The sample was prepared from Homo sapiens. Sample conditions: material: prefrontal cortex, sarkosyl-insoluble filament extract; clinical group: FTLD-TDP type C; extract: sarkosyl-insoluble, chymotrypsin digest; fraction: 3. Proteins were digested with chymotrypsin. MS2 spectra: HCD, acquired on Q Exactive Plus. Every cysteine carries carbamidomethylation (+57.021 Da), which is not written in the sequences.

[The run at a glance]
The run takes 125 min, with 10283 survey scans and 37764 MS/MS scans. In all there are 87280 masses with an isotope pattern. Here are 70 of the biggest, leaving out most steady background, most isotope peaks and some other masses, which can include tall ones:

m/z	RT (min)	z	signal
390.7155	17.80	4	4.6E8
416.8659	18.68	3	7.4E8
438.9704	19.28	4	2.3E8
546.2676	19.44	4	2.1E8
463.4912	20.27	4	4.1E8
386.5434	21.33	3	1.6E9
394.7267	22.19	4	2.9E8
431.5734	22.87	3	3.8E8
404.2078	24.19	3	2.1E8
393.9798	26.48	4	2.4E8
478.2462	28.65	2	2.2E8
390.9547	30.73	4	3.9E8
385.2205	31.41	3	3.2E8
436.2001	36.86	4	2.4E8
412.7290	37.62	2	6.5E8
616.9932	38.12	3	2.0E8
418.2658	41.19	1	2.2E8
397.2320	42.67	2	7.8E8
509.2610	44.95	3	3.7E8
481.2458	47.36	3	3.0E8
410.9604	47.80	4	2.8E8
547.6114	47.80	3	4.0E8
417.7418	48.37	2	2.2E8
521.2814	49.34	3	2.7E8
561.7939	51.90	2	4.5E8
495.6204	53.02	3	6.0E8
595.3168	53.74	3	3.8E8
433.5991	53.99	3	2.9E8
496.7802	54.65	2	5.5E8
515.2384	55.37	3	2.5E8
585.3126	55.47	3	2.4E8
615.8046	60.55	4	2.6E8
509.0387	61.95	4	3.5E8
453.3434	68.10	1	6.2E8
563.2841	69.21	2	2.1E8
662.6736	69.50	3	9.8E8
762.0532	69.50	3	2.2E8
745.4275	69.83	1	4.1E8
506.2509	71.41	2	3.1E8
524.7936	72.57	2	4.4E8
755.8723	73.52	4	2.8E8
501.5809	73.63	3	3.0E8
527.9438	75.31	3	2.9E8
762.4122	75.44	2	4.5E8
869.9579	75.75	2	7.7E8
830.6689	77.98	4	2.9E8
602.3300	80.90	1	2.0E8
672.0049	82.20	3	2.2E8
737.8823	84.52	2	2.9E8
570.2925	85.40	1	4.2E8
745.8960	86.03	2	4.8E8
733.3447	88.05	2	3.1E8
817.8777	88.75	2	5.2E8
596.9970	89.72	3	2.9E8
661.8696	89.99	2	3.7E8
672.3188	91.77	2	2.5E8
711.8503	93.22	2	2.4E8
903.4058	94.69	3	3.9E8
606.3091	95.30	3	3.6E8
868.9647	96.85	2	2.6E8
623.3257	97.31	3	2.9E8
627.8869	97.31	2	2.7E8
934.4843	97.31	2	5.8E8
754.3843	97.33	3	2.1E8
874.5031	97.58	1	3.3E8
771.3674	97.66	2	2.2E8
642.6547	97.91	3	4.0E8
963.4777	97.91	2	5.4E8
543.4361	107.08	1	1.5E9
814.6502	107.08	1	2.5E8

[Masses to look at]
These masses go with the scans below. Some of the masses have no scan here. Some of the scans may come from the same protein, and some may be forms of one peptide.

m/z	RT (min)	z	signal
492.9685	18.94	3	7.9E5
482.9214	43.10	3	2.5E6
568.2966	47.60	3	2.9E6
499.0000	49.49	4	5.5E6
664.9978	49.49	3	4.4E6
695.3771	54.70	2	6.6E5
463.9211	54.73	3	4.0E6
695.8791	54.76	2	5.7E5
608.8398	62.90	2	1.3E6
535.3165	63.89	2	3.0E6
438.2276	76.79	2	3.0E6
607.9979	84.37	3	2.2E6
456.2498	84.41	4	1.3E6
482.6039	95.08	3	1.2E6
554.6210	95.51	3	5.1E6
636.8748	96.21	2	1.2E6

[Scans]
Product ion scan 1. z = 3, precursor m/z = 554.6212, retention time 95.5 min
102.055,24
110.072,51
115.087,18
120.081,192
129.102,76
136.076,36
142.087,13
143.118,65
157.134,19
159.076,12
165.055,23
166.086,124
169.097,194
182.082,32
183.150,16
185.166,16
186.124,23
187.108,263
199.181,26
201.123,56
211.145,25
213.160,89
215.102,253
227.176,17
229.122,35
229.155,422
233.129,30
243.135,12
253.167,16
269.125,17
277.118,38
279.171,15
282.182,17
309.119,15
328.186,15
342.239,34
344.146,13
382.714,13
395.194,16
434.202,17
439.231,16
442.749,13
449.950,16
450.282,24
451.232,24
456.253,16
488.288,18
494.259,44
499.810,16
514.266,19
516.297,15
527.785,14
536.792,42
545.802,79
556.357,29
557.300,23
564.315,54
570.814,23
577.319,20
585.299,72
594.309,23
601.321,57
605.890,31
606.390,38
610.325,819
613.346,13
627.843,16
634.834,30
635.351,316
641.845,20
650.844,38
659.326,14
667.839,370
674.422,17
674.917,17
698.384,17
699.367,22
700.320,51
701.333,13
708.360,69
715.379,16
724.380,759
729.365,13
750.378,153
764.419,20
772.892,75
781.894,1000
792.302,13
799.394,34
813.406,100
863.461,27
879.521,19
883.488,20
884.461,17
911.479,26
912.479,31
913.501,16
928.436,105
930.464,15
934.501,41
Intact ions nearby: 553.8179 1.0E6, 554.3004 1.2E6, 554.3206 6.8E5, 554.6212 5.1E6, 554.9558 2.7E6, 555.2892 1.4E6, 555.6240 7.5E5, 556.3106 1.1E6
Annotation:
ion	m/z
y_1	166.086
y_3	451.232
y_4	564.315
y_5	635.351
y_6	750.378
y_7	863.461
y_8	934.501
y_9++	545.802
y_10++	610.325
y_11++	667.839
y_12++	724.380
y_13++	781.894
b_2	215.102
b_3	328.186
b_7	799.394
b_8	912.479
y_2-H2O	277.118
y_3-NH3	434.202
y_10-H2O++	601.321
y_11-NH3++	659.326
y_12-H2O++	715.379
y_13-H2O++	772.892
a_2	187.108
internal DLD	344.146
internal RAID	456.253
imm E	102.055
imm F	120.081
Proposed peptide: VDLDERAIDALREF (0.99)
From: Heterogeneous nuclear ribonucleoprotein R (HNRNPR, O43390)

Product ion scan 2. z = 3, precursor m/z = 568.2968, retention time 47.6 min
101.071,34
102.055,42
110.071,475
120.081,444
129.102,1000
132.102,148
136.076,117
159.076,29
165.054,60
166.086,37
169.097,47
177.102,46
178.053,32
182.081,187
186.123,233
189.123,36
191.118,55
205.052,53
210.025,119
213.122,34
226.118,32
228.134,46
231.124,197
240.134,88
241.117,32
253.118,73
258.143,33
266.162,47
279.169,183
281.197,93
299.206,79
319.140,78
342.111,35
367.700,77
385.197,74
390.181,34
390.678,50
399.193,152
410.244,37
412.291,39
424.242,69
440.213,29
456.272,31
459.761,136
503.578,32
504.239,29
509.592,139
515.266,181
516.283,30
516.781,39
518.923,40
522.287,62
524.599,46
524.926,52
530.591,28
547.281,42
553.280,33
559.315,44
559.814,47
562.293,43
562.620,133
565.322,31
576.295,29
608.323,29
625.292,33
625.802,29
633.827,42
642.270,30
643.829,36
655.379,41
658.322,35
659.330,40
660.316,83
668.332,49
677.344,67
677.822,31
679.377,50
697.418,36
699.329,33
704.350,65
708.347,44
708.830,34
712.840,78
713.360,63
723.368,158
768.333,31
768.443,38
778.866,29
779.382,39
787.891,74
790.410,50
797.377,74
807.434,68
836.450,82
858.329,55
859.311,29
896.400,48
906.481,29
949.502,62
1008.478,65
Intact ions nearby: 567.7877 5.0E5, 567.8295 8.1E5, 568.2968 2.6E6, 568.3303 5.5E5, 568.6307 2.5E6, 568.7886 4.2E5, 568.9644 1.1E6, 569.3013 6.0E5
Annotation:
ion	m/z
y_1	132.102
y_2	279.169
y_6	679.377
y_7	807.434
y_9++	522.287
y_13++	723.368
y_14++	787.891
b_2	258.143
b_6	660.316
b_7	797.377
b_7++	399.193
b_11++	633.827
b_12++	677.344
y_7-NH3	790.410
b_2-H2O	240.134
b_2-NH3	241.117
b_7-H2O++	390.181
b_7-NH3++	390.678
b_8-NH3++	440.213
b_9-NH3++	504.239
b_12-H2O++	668.332
b_13-NH3++	704.350
p-H2O+++	562.293
p-NH3+++	562.620
imm Q	101.071
imm E	102.055
imm H	110.071
imm F	120.081
Proposed peptide: KESDLSHVQNKSAFL (0.99)
From: Heterogeneous nuclear ribonucleoprotein R (HNRNPR, O43390)

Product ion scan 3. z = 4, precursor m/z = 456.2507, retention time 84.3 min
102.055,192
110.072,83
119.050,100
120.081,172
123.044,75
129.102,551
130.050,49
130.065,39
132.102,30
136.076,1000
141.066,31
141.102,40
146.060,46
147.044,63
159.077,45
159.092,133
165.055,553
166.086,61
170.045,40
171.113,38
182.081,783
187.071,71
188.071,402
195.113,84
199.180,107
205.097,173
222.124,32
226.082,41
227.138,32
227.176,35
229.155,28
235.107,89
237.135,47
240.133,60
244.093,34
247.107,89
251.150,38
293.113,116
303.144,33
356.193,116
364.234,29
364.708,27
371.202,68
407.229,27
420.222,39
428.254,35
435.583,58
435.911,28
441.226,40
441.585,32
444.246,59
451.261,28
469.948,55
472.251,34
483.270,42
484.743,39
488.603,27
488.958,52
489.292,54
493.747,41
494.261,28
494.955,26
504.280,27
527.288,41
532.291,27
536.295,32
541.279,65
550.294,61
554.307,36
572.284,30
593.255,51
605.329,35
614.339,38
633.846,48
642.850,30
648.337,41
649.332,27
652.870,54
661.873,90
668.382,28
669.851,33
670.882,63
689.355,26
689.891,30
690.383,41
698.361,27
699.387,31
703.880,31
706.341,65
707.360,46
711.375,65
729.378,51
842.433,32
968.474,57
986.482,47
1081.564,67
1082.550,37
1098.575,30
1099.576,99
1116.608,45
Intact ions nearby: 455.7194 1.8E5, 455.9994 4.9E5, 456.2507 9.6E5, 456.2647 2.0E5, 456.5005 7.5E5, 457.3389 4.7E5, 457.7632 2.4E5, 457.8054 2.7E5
Annotation:
ion	m/z
y_1	182.081
b_6	729.378
b_8	986.482
b_8++	493.747
b_9	1099.576
b_9++	550.294
b_10++	614.339
b_11++	670.882
y_2-H2O	293.113
b_2-H2O	240.133
b_4-H2O	483.270
b_6-H2O	711.375
b_6-H2O++	356.193
b_7-H2O++	420.222
b_8-H2O	968.474
b_8-H2O++	484.743
b_9-H2O	1081.564
b_9-NH3	1082.550
b_9-H2O++	541.279
b_10-H2O++	605.329
b_11-H2O++	661.873
a_1	102.055
internal SRLD	472.251
imm Y	136.076
Proposed peptide: EKSRLDQELKLIGEY isolated at M+1 (0.90)
From: Small ribosomal subunit protein uS4 (RPS9, P46781)

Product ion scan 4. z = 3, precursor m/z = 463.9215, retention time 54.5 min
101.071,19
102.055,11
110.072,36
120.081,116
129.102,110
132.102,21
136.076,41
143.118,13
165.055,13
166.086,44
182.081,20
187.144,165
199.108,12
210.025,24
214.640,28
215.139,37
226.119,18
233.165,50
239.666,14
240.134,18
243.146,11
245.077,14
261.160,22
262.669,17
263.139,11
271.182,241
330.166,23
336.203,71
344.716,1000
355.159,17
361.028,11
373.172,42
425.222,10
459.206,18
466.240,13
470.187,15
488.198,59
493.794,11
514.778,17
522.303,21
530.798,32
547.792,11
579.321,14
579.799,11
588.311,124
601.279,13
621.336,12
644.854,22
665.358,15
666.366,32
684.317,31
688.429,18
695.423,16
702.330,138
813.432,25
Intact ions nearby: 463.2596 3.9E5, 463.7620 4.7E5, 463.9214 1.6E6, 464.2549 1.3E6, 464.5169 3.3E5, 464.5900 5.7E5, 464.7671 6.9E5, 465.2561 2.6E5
Annotation:
ion	m/z
y_1	166.086
y_5	688.429
y_5++	344.716
y_8++	530.798
y_9++	588.311
y_10++	644.854
b_2	215.139
b_3	330.166
b_4	459.206
b_6	702.330
y_2-H2O	261.160
y_5-NH3++	336.203
y_9-NH3++	579.799
b_6-H2O	684.317
a_2	187.144
internal DE	245.077
internal DEK-H2O	355.159
internal DEK	373.172
internal DEKD	488.198
imm E	102.055
imm F	120.081
Proposed peptide: TLDEKDPRRLF (0.99)
From: Small ribosomal subunit protein uS4 (RPS9, P46781)

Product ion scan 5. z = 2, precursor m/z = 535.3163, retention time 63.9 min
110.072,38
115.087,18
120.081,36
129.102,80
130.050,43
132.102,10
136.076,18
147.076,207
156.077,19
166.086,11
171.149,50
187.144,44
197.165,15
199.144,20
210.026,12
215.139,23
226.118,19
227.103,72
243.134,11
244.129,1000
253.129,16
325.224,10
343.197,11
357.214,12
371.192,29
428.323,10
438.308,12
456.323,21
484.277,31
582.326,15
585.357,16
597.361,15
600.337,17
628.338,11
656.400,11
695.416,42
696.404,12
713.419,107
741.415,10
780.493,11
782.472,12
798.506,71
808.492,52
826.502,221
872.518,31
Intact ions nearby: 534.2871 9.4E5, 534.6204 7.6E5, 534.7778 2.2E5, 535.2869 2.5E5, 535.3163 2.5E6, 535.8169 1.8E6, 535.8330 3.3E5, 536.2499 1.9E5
Annotation:
ion	m/z
y_1	147.076
y_2	244.129
y_3	357.214
b_5	585.357
b_6	656.400
b_7	713.419
b_8	826.502
y_1-NH3	130.050
y_2-H2O	226.118
y_2-NH3	227.103
b_3-H2O	325.224
b_4-H2O	438.308
b_8-H2O	808.492
a_8	798.506
internal TL-CO	187.144
internal TL	215.139
internal IE	243.134
internal IEAG	371.192
Proposed peptide: KTLIEAGLPQ (0.99)
From: Heterogeneous nuclear ribonucleoprotein R (HNRNPR, O43390)

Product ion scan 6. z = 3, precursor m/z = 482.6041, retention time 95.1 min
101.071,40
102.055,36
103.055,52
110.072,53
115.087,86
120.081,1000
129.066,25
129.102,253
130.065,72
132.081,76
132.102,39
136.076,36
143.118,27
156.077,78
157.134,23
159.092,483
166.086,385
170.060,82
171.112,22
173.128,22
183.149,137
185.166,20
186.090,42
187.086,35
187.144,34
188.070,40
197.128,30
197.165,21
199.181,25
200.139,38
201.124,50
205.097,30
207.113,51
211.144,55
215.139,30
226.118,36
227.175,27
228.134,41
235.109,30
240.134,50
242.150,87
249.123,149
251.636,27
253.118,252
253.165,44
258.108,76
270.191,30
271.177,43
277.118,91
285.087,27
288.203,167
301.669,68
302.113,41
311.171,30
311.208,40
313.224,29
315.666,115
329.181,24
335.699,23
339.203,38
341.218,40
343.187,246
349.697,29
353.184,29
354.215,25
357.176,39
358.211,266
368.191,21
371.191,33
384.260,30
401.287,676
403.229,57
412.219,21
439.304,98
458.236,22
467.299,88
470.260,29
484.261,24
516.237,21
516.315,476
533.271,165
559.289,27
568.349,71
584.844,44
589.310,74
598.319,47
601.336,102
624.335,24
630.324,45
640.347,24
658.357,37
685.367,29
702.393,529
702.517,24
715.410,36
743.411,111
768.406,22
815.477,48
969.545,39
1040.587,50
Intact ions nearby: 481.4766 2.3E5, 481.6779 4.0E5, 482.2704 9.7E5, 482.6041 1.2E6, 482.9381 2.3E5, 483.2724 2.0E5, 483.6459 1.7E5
Annotation:
ion	m/z
y_1	132.102
y_2	288.203
y_3	401.287
y_4	516.315
y_5	702.393
y_6	815.477
y_8	969.545
y_9	1040.587
y_10++	584.844
b_2	277.118
b_5	533.271
b_6	630.324
b_6++	315.666
b_7	743.411
y_2-H2O	270.191
y_2-NH3	271.177
y_3-NH3	384.260
y_5-NH3	685.367
y_5-NH3++	343.187
b_4-H2O	458.236
a_2	249.123
a_7	715.410
internal AG-CO	101.071
internal AG	129.066
internal PI-CO	183.149
internal KA	200.139
internal PI	211.144
internal AGP	226.118
internal WD	302.113
internal EKA-H2O	311.171
internal EKA	329.181
internal AGPI	339.203
internal KAGP	354.215
imm E	102.055
imm F	120.081
imm W	159.092
Proposed peptide: FEKAGPIWDLRL isolated at M+1 (0.99)
From: Heterogeneous nuclear ribonucleoprotein R (HNRNPR, O43390) (or a close relative)

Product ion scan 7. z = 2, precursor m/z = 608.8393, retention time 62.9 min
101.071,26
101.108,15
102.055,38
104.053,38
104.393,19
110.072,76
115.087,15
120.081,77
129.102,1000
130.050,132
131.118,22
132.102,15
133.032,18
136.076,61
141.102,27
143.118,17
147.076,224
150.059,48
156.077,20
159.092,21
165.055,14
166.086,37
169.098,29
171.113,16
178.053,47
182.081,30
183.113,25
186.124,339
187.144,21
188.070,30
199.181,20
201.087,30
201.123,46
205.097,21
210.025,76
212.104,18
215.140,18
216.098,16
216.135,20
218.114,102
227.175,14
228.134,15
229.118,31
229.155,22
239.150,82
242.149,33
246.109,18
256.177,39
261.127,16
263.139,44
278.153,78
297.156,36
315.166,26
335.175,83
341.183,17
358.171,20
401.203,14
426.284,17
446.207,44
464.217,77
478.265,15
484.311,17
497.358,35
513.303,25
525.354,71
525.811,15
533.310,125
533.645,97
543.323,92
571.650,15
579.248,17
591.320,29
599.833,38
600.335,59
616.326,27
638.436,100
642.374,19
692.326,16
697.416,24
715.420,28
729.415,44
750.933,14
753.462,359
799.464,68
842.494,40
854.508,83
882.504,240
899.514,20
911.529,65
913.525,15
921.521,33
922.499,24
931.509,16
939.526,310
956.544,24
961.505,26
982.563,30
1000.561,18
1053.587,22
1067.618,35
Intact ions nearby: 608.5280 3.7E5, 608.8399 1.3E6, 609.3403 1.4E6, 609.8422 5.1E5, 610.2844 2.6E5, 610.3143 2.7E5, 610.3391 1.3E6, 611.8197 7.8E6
Annotation:
ion	m/z
y_1	150.059
y_2	278.153
y_3	335.175
y_4	464.217
y_5	579.248
y_6	692.326
y_9	961.505
b_2	256.177
b_4	426.284
b_5	525.354
b_6	638.436
b_7	753.462
b_8	882.504
b_9	939.526
b_10	1067.618
y_2-NH3	261.127
y_4-H2O	446.207
b_2-NH3	239.150
b_9-H2O	921.521
b_9-NH3	922.499
a_5	497.358
a_8	854.508
a_9	911.529
p-H2O++	599.833
internal EGK-H2O	297.156
internal EGK	315.166
imm K	101.108
imm E	102.055
imm M	104.053
Proposed peptide: VRIGVLDEGKM (0.99)
From: Small ribosomal subunit protein uS4 (RPS9, P46781)

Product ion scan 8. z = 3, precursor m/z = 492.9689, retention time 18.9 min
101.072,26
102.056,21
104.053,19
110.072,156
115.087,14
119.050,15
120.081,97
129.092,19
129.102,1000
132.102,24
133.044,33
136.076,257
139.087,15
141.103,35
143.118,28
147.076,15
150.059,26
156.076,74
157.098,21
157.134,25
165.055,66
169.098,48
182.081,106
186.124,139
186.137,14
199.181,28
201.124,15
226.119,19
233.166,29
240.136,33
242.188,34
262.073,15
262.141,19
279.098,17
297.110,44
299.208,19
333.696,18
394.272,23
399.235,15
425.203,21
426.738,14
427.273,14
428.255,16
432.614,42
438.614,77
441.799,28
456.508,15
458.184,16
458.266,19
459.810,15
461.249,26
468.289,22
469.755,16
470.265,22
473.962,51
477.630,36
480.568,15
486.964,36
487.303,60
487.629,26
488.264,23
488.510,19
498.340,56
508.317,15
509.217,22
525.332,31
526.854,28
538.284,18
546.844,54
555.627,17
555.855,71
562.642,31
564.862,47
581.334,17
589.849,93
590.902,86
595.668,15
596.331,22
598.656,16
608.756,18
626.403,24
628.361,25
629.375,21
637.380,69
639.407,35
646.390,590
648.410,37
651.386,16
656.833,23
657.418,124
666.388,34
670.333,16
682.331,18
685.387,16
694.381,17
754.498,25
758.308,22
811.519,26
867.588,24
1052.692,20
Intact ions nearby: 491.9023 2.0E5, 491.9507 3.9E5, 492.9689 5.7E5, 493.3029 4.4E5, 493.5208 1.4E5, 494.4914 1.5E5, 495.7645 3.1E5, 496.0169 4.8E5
Annotation:
ion	m/z
y_1	182.081
y_2	297.110
y_3	425.203
y_4	538.284
y_5	666.388
y_5++	333.696
y_8++	525.332
y_9++	589.849
y_10++	646.390
y_11+++	473.962
b_2	186.124
b_3	299.208
b_4	428.255
b_7	811.519
b_9	1052.692
b_9++	526.854
b_10++	590.902
b_11++	648.410
y_2-H2O	279.098
y_9-NH3++	581.334
y_10-H2O++	637.380
b_2-NH3	169.098
b_3-H2O++	141.103
b_11-H2O++	639.407
p-H2O+++	486.964
internal LER	399.235
imm E	102.056
imm Y	136.076
p-H2O+++ M+1	487.303
Proposed peptide: GKLERVKKLKDY (0.99)
From: Heterogeneous nuclear ribonucleoprotein R (HNRNPR, O43390) (or a close relative)

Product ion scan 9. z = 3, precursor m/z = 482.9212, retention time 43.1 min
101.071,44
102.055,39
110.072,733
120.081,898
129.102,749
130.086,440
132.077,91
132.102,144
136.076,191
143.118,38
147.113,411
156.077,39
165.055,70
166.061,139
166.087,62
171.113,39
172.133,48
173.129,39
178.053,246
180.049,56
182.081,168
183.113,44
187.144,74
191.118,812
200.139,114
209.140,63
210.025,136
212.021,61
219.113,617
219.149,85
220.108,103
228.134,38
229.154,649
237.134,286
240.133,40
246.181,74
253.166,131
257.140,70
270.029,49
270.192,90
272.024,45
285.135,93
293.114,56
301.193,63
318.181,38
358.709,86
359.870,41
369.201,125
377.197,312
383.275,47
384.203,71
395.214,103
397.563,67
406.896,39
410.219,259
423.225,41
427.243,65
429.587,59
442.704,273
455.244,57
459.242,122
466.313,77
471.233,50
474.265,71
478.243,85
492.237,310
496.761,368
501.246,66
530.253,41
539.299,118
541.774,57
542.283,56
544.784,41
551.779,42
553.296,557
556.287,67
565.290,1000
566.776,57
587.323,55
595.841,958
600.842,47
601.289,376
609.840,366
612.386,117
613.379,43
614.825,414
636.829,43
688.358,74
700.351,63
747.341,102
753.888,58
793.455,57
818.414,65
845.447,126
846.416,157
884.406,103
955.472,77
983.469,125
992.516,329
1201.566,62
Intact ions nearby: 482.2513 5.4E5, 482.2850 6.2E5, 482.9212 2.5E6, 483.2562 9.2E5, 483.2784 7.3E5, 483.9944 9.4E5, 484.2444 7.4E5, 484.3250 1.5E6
Annotation:
ion	m/z
y_1	147.113
y_2	246.181
y_6++	301.193
y_7++	358.709
y_8	845.447
y_8++	423.225
y_9	992.516
y_9++	496.761
y_10++	565.290
y_10+++	377.197
y_11++	614.825
y_11+++	410.219
y_12++	688.358
y_12+++	459.242
b_2	219.113
b_3	318.181
b_4	455.244
b_9++	530.253
b_11	1201.566
b_11++	601.289
y_1-H2O	129.102
y_1-NH3	130.086
y_2-NH3	229.154
y_10-H2O++	556.287
a_2	191.118
a_4	427.243
internal AV-CO	143.118
internal AV	171.113
internal VH-CO	209.140
internal VH	237.134
internal HF-CO	257.140
internal HF	285.135
internal FVH	384.203
imm E	102.055
imm H	110.072
imm F	120.081
Proposed peptide: AFVHFEDRGAAVK (0.99)
From: Heterogeneous nuclear ribonucleoprotein R (HNRNPR, O43390)

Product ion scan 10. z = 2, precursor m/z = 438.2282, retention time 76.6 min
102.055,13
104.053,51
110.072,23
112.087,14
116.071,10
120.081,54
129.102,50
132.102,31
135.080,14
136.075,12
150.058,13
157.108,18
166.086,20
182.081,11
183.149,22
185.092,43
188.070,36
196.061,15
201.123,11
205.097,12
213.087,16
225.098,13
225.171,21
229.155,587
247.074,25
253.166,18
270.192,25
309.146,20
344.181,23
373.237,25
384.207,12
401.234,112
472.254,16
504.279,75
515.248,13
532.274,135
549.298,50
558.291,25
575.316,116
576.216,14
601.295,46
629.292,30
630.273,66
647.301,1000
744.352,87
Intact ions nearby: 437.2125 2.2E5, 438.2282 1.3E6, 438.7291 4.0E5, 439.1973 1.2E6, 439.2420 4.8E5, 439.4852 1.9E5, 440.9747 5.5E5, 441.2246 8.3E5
Annotation:
ion	m/z
y_1	132.102
y_2	229.155
y_3	344.181
b_2	270.192
b_3	401.234
b_4	532.274
b_5	647.301
b_6	744.352
b_2-NH3	253.166
b_3-NH3	384.207
b_4-NH3	515.248
b_5-H2O	629.292
b_5-NH3	630.273
a_3	373.237
a_4	504.279
internal DP-CO	185.092
internal DP	213.087
internal MD	247.074
imm M	104.053
imm R-NH3	112.087
Proposed peptide: RLMMDPL (0.99)
From: Heterogeneous nuclear ribonucleoprotein R (HNRNPR, O43390) (or a close relative)

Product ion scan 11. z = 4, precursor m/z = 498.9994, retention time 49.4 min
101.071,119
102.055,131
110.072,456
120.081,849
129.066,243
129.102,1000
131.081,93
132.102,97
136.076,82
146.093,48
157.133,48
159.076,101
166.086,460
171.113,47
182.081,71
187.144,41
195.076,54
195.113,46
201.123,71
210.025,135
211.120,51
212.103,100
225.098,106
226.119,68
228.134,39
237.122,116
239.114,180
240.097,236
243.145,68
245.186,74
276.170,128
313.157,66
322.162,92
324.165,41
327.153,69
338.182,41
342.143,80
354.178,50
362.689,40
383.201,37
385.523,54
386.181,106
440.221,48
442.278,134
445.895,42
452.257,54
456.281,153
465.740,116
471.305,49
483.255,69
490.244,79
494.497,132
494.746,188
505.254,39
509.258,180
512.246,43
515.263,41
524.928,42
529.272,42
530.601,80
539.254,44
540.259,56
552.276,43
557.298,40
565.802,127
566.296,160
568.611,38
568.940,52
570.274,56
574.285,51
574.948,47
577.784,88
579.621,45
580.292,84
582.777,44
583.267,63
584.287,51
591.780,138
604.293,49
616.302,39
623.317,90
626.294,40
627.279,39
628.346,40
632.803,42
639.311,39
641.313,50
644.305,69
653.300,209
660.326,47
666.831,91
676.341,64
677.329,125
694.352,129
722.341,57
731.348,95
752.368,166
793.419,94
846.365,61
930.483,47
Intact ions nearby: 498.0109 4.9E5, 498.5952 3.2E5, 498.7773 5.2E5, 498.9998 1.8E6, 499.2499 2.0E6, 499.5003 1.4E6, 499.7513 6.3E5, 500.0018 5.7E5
Annotation:
ion	m/z
y_1	166.086
y_2	237.122
y_4	452.257
y_5	566.296
y_6	694.352
y_7	793.419
y_8	930.483
y_8++	465.740
y_9++	509.258
y_10++	565.802
y_11++	623.317
y_12++	666.831
y_13++	731.348
y_14+++	530.601
y_15+++	579.621
y_6-H2O	676.341
y_6-NH3	677.329
y_10-NH3++	557.298
y_13-H2O++	722.341
b_2-H2O	239.114
b_2-NH3	240.097
b_3-H2O	386.181
b_4-NH3	515.263
b_5-NH3	644.305
b_5-H2O++	322.162
b_7-NH3	846.365
b_10-H2O++	591.780
b_11-H2O++	641.313
a_1	101.071
p-H2O++++	494.497
p-NH3++++	494.746
internal SA-CO	131.081
internal SA	159.076
internal LS	201.123
internal SH	225.098
internal VQ	228.134
internal NK	243.145
internal FK	276.170
internal SHV	324.165
internal LSH	338.182
imm E	102.055
imm H	110.072
imm F	120.081
Proposed peptide: QQFKESDLSHVQNKSAF (0.99)
From: Heterogeneous nuclear ribonucleoprotein R (HNRNPR, O43390)

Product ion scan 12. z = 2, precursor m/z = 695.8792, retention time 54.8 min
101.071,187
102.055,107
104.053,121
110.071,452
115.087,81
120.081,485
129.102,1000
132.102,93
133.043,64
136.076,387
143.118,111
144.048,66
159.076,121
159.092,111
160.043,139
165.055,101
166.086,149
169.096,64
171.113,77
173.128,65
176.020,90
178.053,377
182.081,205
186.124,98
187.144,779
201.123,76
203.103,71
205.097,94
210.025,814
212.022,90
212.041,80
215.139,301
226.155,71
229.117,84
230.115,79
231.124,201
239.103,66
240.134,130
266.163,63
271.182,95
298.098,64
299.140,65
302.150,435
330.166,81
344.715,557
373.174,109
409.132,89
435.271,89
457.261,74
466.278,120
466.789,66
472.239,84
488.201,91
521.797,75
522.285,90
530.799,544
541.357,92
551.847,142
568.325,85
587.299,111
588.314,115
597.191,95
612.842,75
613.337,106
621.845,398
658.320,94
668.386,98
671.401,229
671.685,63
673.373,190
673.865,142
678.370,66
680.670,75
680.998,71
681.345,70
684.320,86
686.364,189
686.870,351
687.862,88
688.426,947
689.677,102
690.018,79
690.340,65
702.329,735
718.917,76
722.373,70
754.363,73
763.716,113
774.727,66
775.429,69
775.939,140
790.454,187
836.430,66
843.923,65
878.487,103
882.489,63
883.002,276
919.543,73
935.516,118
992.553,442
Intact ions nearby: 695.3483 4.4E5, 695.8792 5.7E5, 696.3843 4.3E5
Annotation:
ion	m/z
y_1	166.086
y_3	435.271
y_5	688.426
y_5++	344.715
y_7++	466.278
y_8++	530.799
y_9++	588.314
b_2	215.139
b_3	330.166
b_5	587.299
b_6	702.329
b_10++	612.842
y_5-NH3	671.401
y_8-H2O++	521.797
y_8-NH3++	522.285
b_6-H2O	684.320
a_2	187.144
p-H2O++	686.364
p-NH3++	686.870
internal DEK	373.174
internal DEKD	488.201
imm E	102.055
imm F	120.081
Proposed peptide: TLDEKDPRRLF isolated at M+1 (0.99)
From: Small ribosomal subunit protein uS4 (RPS9, P46781)

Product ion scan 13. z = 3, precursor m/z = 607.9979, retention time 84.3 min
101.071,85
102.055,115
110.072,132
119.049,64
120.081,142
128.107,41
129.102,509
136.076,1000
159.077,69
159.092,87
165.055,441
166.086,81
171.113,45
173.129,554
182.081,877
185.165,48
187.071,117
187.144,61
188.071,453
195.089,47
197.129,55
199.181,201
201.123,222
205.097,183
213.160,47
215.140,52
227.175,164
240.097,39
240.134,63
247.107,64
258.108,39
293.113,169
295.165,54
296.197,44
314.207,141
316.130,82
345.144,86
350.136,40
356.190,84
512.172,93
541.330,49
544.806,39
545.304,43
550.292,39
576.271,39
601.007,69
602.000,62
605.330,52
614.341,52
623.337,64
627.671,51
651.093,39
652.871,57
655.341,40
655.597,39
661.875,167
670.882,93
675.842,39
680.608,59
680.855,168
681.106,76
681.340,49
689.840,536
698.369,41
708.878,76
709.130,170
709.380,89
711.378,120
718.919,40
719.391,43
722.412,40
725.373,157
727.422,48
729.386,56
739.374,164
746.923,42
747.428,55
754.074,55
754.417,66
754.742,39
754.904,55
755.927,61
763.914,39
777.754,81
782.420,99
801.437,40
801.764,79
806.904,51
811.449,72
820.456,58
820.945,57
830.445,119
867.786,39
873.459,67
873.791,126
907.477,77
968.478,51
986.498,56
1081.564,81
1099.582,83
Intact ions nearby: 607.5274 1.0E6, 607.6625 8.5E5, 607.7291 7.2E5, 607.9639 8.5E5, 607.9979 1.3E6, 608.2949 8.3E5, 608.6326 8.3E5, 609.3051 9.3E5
Annotation:
ion	m/z
y_1	182.081
y_6	722.412
y_13++	782.420
b_6	729.386
b_8	986.498
b_9	1099.582
b_9++	550.292
b_10++	614.341
b_11++	670.882
b_12++	727.422
b_13++	755.927
b_14++	820.456
y_2-H2O	293.113
y_3-H2O	350.136
b_2-H2O	240.134
b_6-H2O	711.378
b_6-H2O++	356.190
b_8-H2O	968.478
b_9-H2O	1081.564
b_10-H2O++	605.330
b_11-H2O++	661.875
b_12-NH3++	718.919
b_13-H2O++	746.923
b_13-NH3++	747.428
b_14-H2O++	811.449
a_1	102.055
imm Q	101.071
imm Y	136.076
Proposed peptide: EKSRLDQELKLIGEY isolated at M+1 (0.99)
From: Small ribosomal subunit protein uS4 (RPS9, P46781)

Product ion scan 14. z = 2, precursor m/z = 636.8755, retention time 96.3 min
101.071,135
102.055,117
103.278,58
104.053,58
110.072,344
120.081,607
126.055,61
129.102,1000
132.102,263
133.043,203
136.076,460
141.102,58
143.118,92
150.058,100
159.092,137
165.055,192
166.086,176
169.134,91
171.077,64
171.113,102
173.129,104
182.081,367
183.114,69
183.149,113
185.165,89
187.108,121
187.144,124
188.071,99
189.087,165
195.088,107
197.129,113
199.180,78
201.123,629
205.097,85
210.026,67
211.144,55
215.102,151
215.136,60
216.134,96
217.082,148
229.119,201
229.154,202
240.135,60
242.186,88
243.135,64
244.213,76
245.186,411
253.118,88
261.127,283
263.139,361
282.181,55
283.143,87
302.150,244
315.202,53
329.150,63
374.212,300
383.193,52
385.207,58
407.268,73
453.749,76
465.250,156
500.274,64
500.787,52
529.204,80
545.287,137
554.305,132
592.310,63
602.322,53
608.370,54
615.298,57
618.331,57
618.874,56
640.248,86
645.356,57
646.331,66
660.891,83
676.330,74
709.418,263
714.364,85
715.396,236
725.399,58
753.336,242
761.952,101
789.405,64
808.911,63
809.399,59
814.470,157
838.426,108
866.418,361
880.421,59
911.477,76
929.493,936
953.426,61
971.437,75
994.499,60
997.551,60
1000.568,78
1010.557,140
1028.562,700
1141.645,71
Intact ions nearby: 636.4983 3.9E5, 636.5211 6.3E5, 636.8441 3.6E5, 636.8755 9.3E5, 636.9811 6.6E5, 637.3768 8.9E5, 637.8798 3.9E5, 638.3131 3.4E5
Annotation:
ion	m/z
y_1	132.102
y_2	245.186
b_2	216.134
b_3	315.202
b_5	545.287
b_6	602.322
b_7	715.396
b_8	814.470
b_9	929.493
b_9++	465.250
b_10	1028.562
b_11	1141.645
b_9-H2O	911.477
b_10-H2O	1010.557
a_10	1000.568
internal GLVD	385.207
imm E	102.055
Proposed peptide: SKVTEGLVDVIL (0.99)
From: Heterogeneous nuclear ribonucleoprotein R (HNRNPR, O43390)

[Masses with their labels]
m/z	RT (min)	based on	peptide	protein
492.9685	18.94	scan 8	GKLERVKKLKDY	HNRNPR (or a close relative)
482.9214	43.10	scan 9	AFVHFEDRGAAVK	HNRNPR
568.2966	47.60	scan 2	KESDLSHVQNKSAFL	HNRNPR
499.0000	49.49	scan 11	QQFKESDLSHVQNKSAF	HNRNPR
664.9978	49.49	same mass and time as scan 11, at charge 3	QQFKESDLSHVQNKSAF	HNRNPR
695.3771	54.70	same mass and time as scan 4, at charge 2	TLDEKDPRRLF	RPS9
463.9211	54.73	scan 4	TLDEKDPRRLF	RPS9
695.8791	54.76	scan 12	TLDEKDPRRLF isolated at M+1	RPS9
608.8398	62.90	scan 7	VRIGVLDEGKM	RPS9
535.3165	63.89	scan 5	KTLIEAGLPQ	HNRNPR
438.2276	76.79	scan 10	RLMMDPL	HNRNPR (or a close relative)
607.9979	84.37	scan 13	EKSRLDQELKLIGEY isolated at M+1	RPS9
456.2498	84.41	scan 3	EKSRLDQELKLIGEY isolated at M+1	RPS9
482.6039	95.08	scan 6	FEKAGPIWDLRL isolated at M+1	HNRNPR (or a close relative)
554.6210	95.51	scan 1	VDLDERAIDALREF	HNRNPR
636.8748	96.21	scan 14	SKVTEGLVDVIL	HNRNPR

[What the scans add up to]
- Scans 1, 2, 5, 6, 8, 9, 10, 11 and 14: 9 peptides of Heterogeneous nuclear ribonucleoprotein R (HNRNPR, O43390). These scans cover residues 31-40, 58-71, 81-98, 185-201, 267-278 and 365-389 of its 633 residues. 3 of the peptides could also come from a close relative.
- Scans 3, 4, 7, 12 and 13: 3 peptides of Small ribosomal subunit protein uS4 (RPS9, P46781). These scans cover residues 21-35, 62-72 and 82-92 of its 194 residues.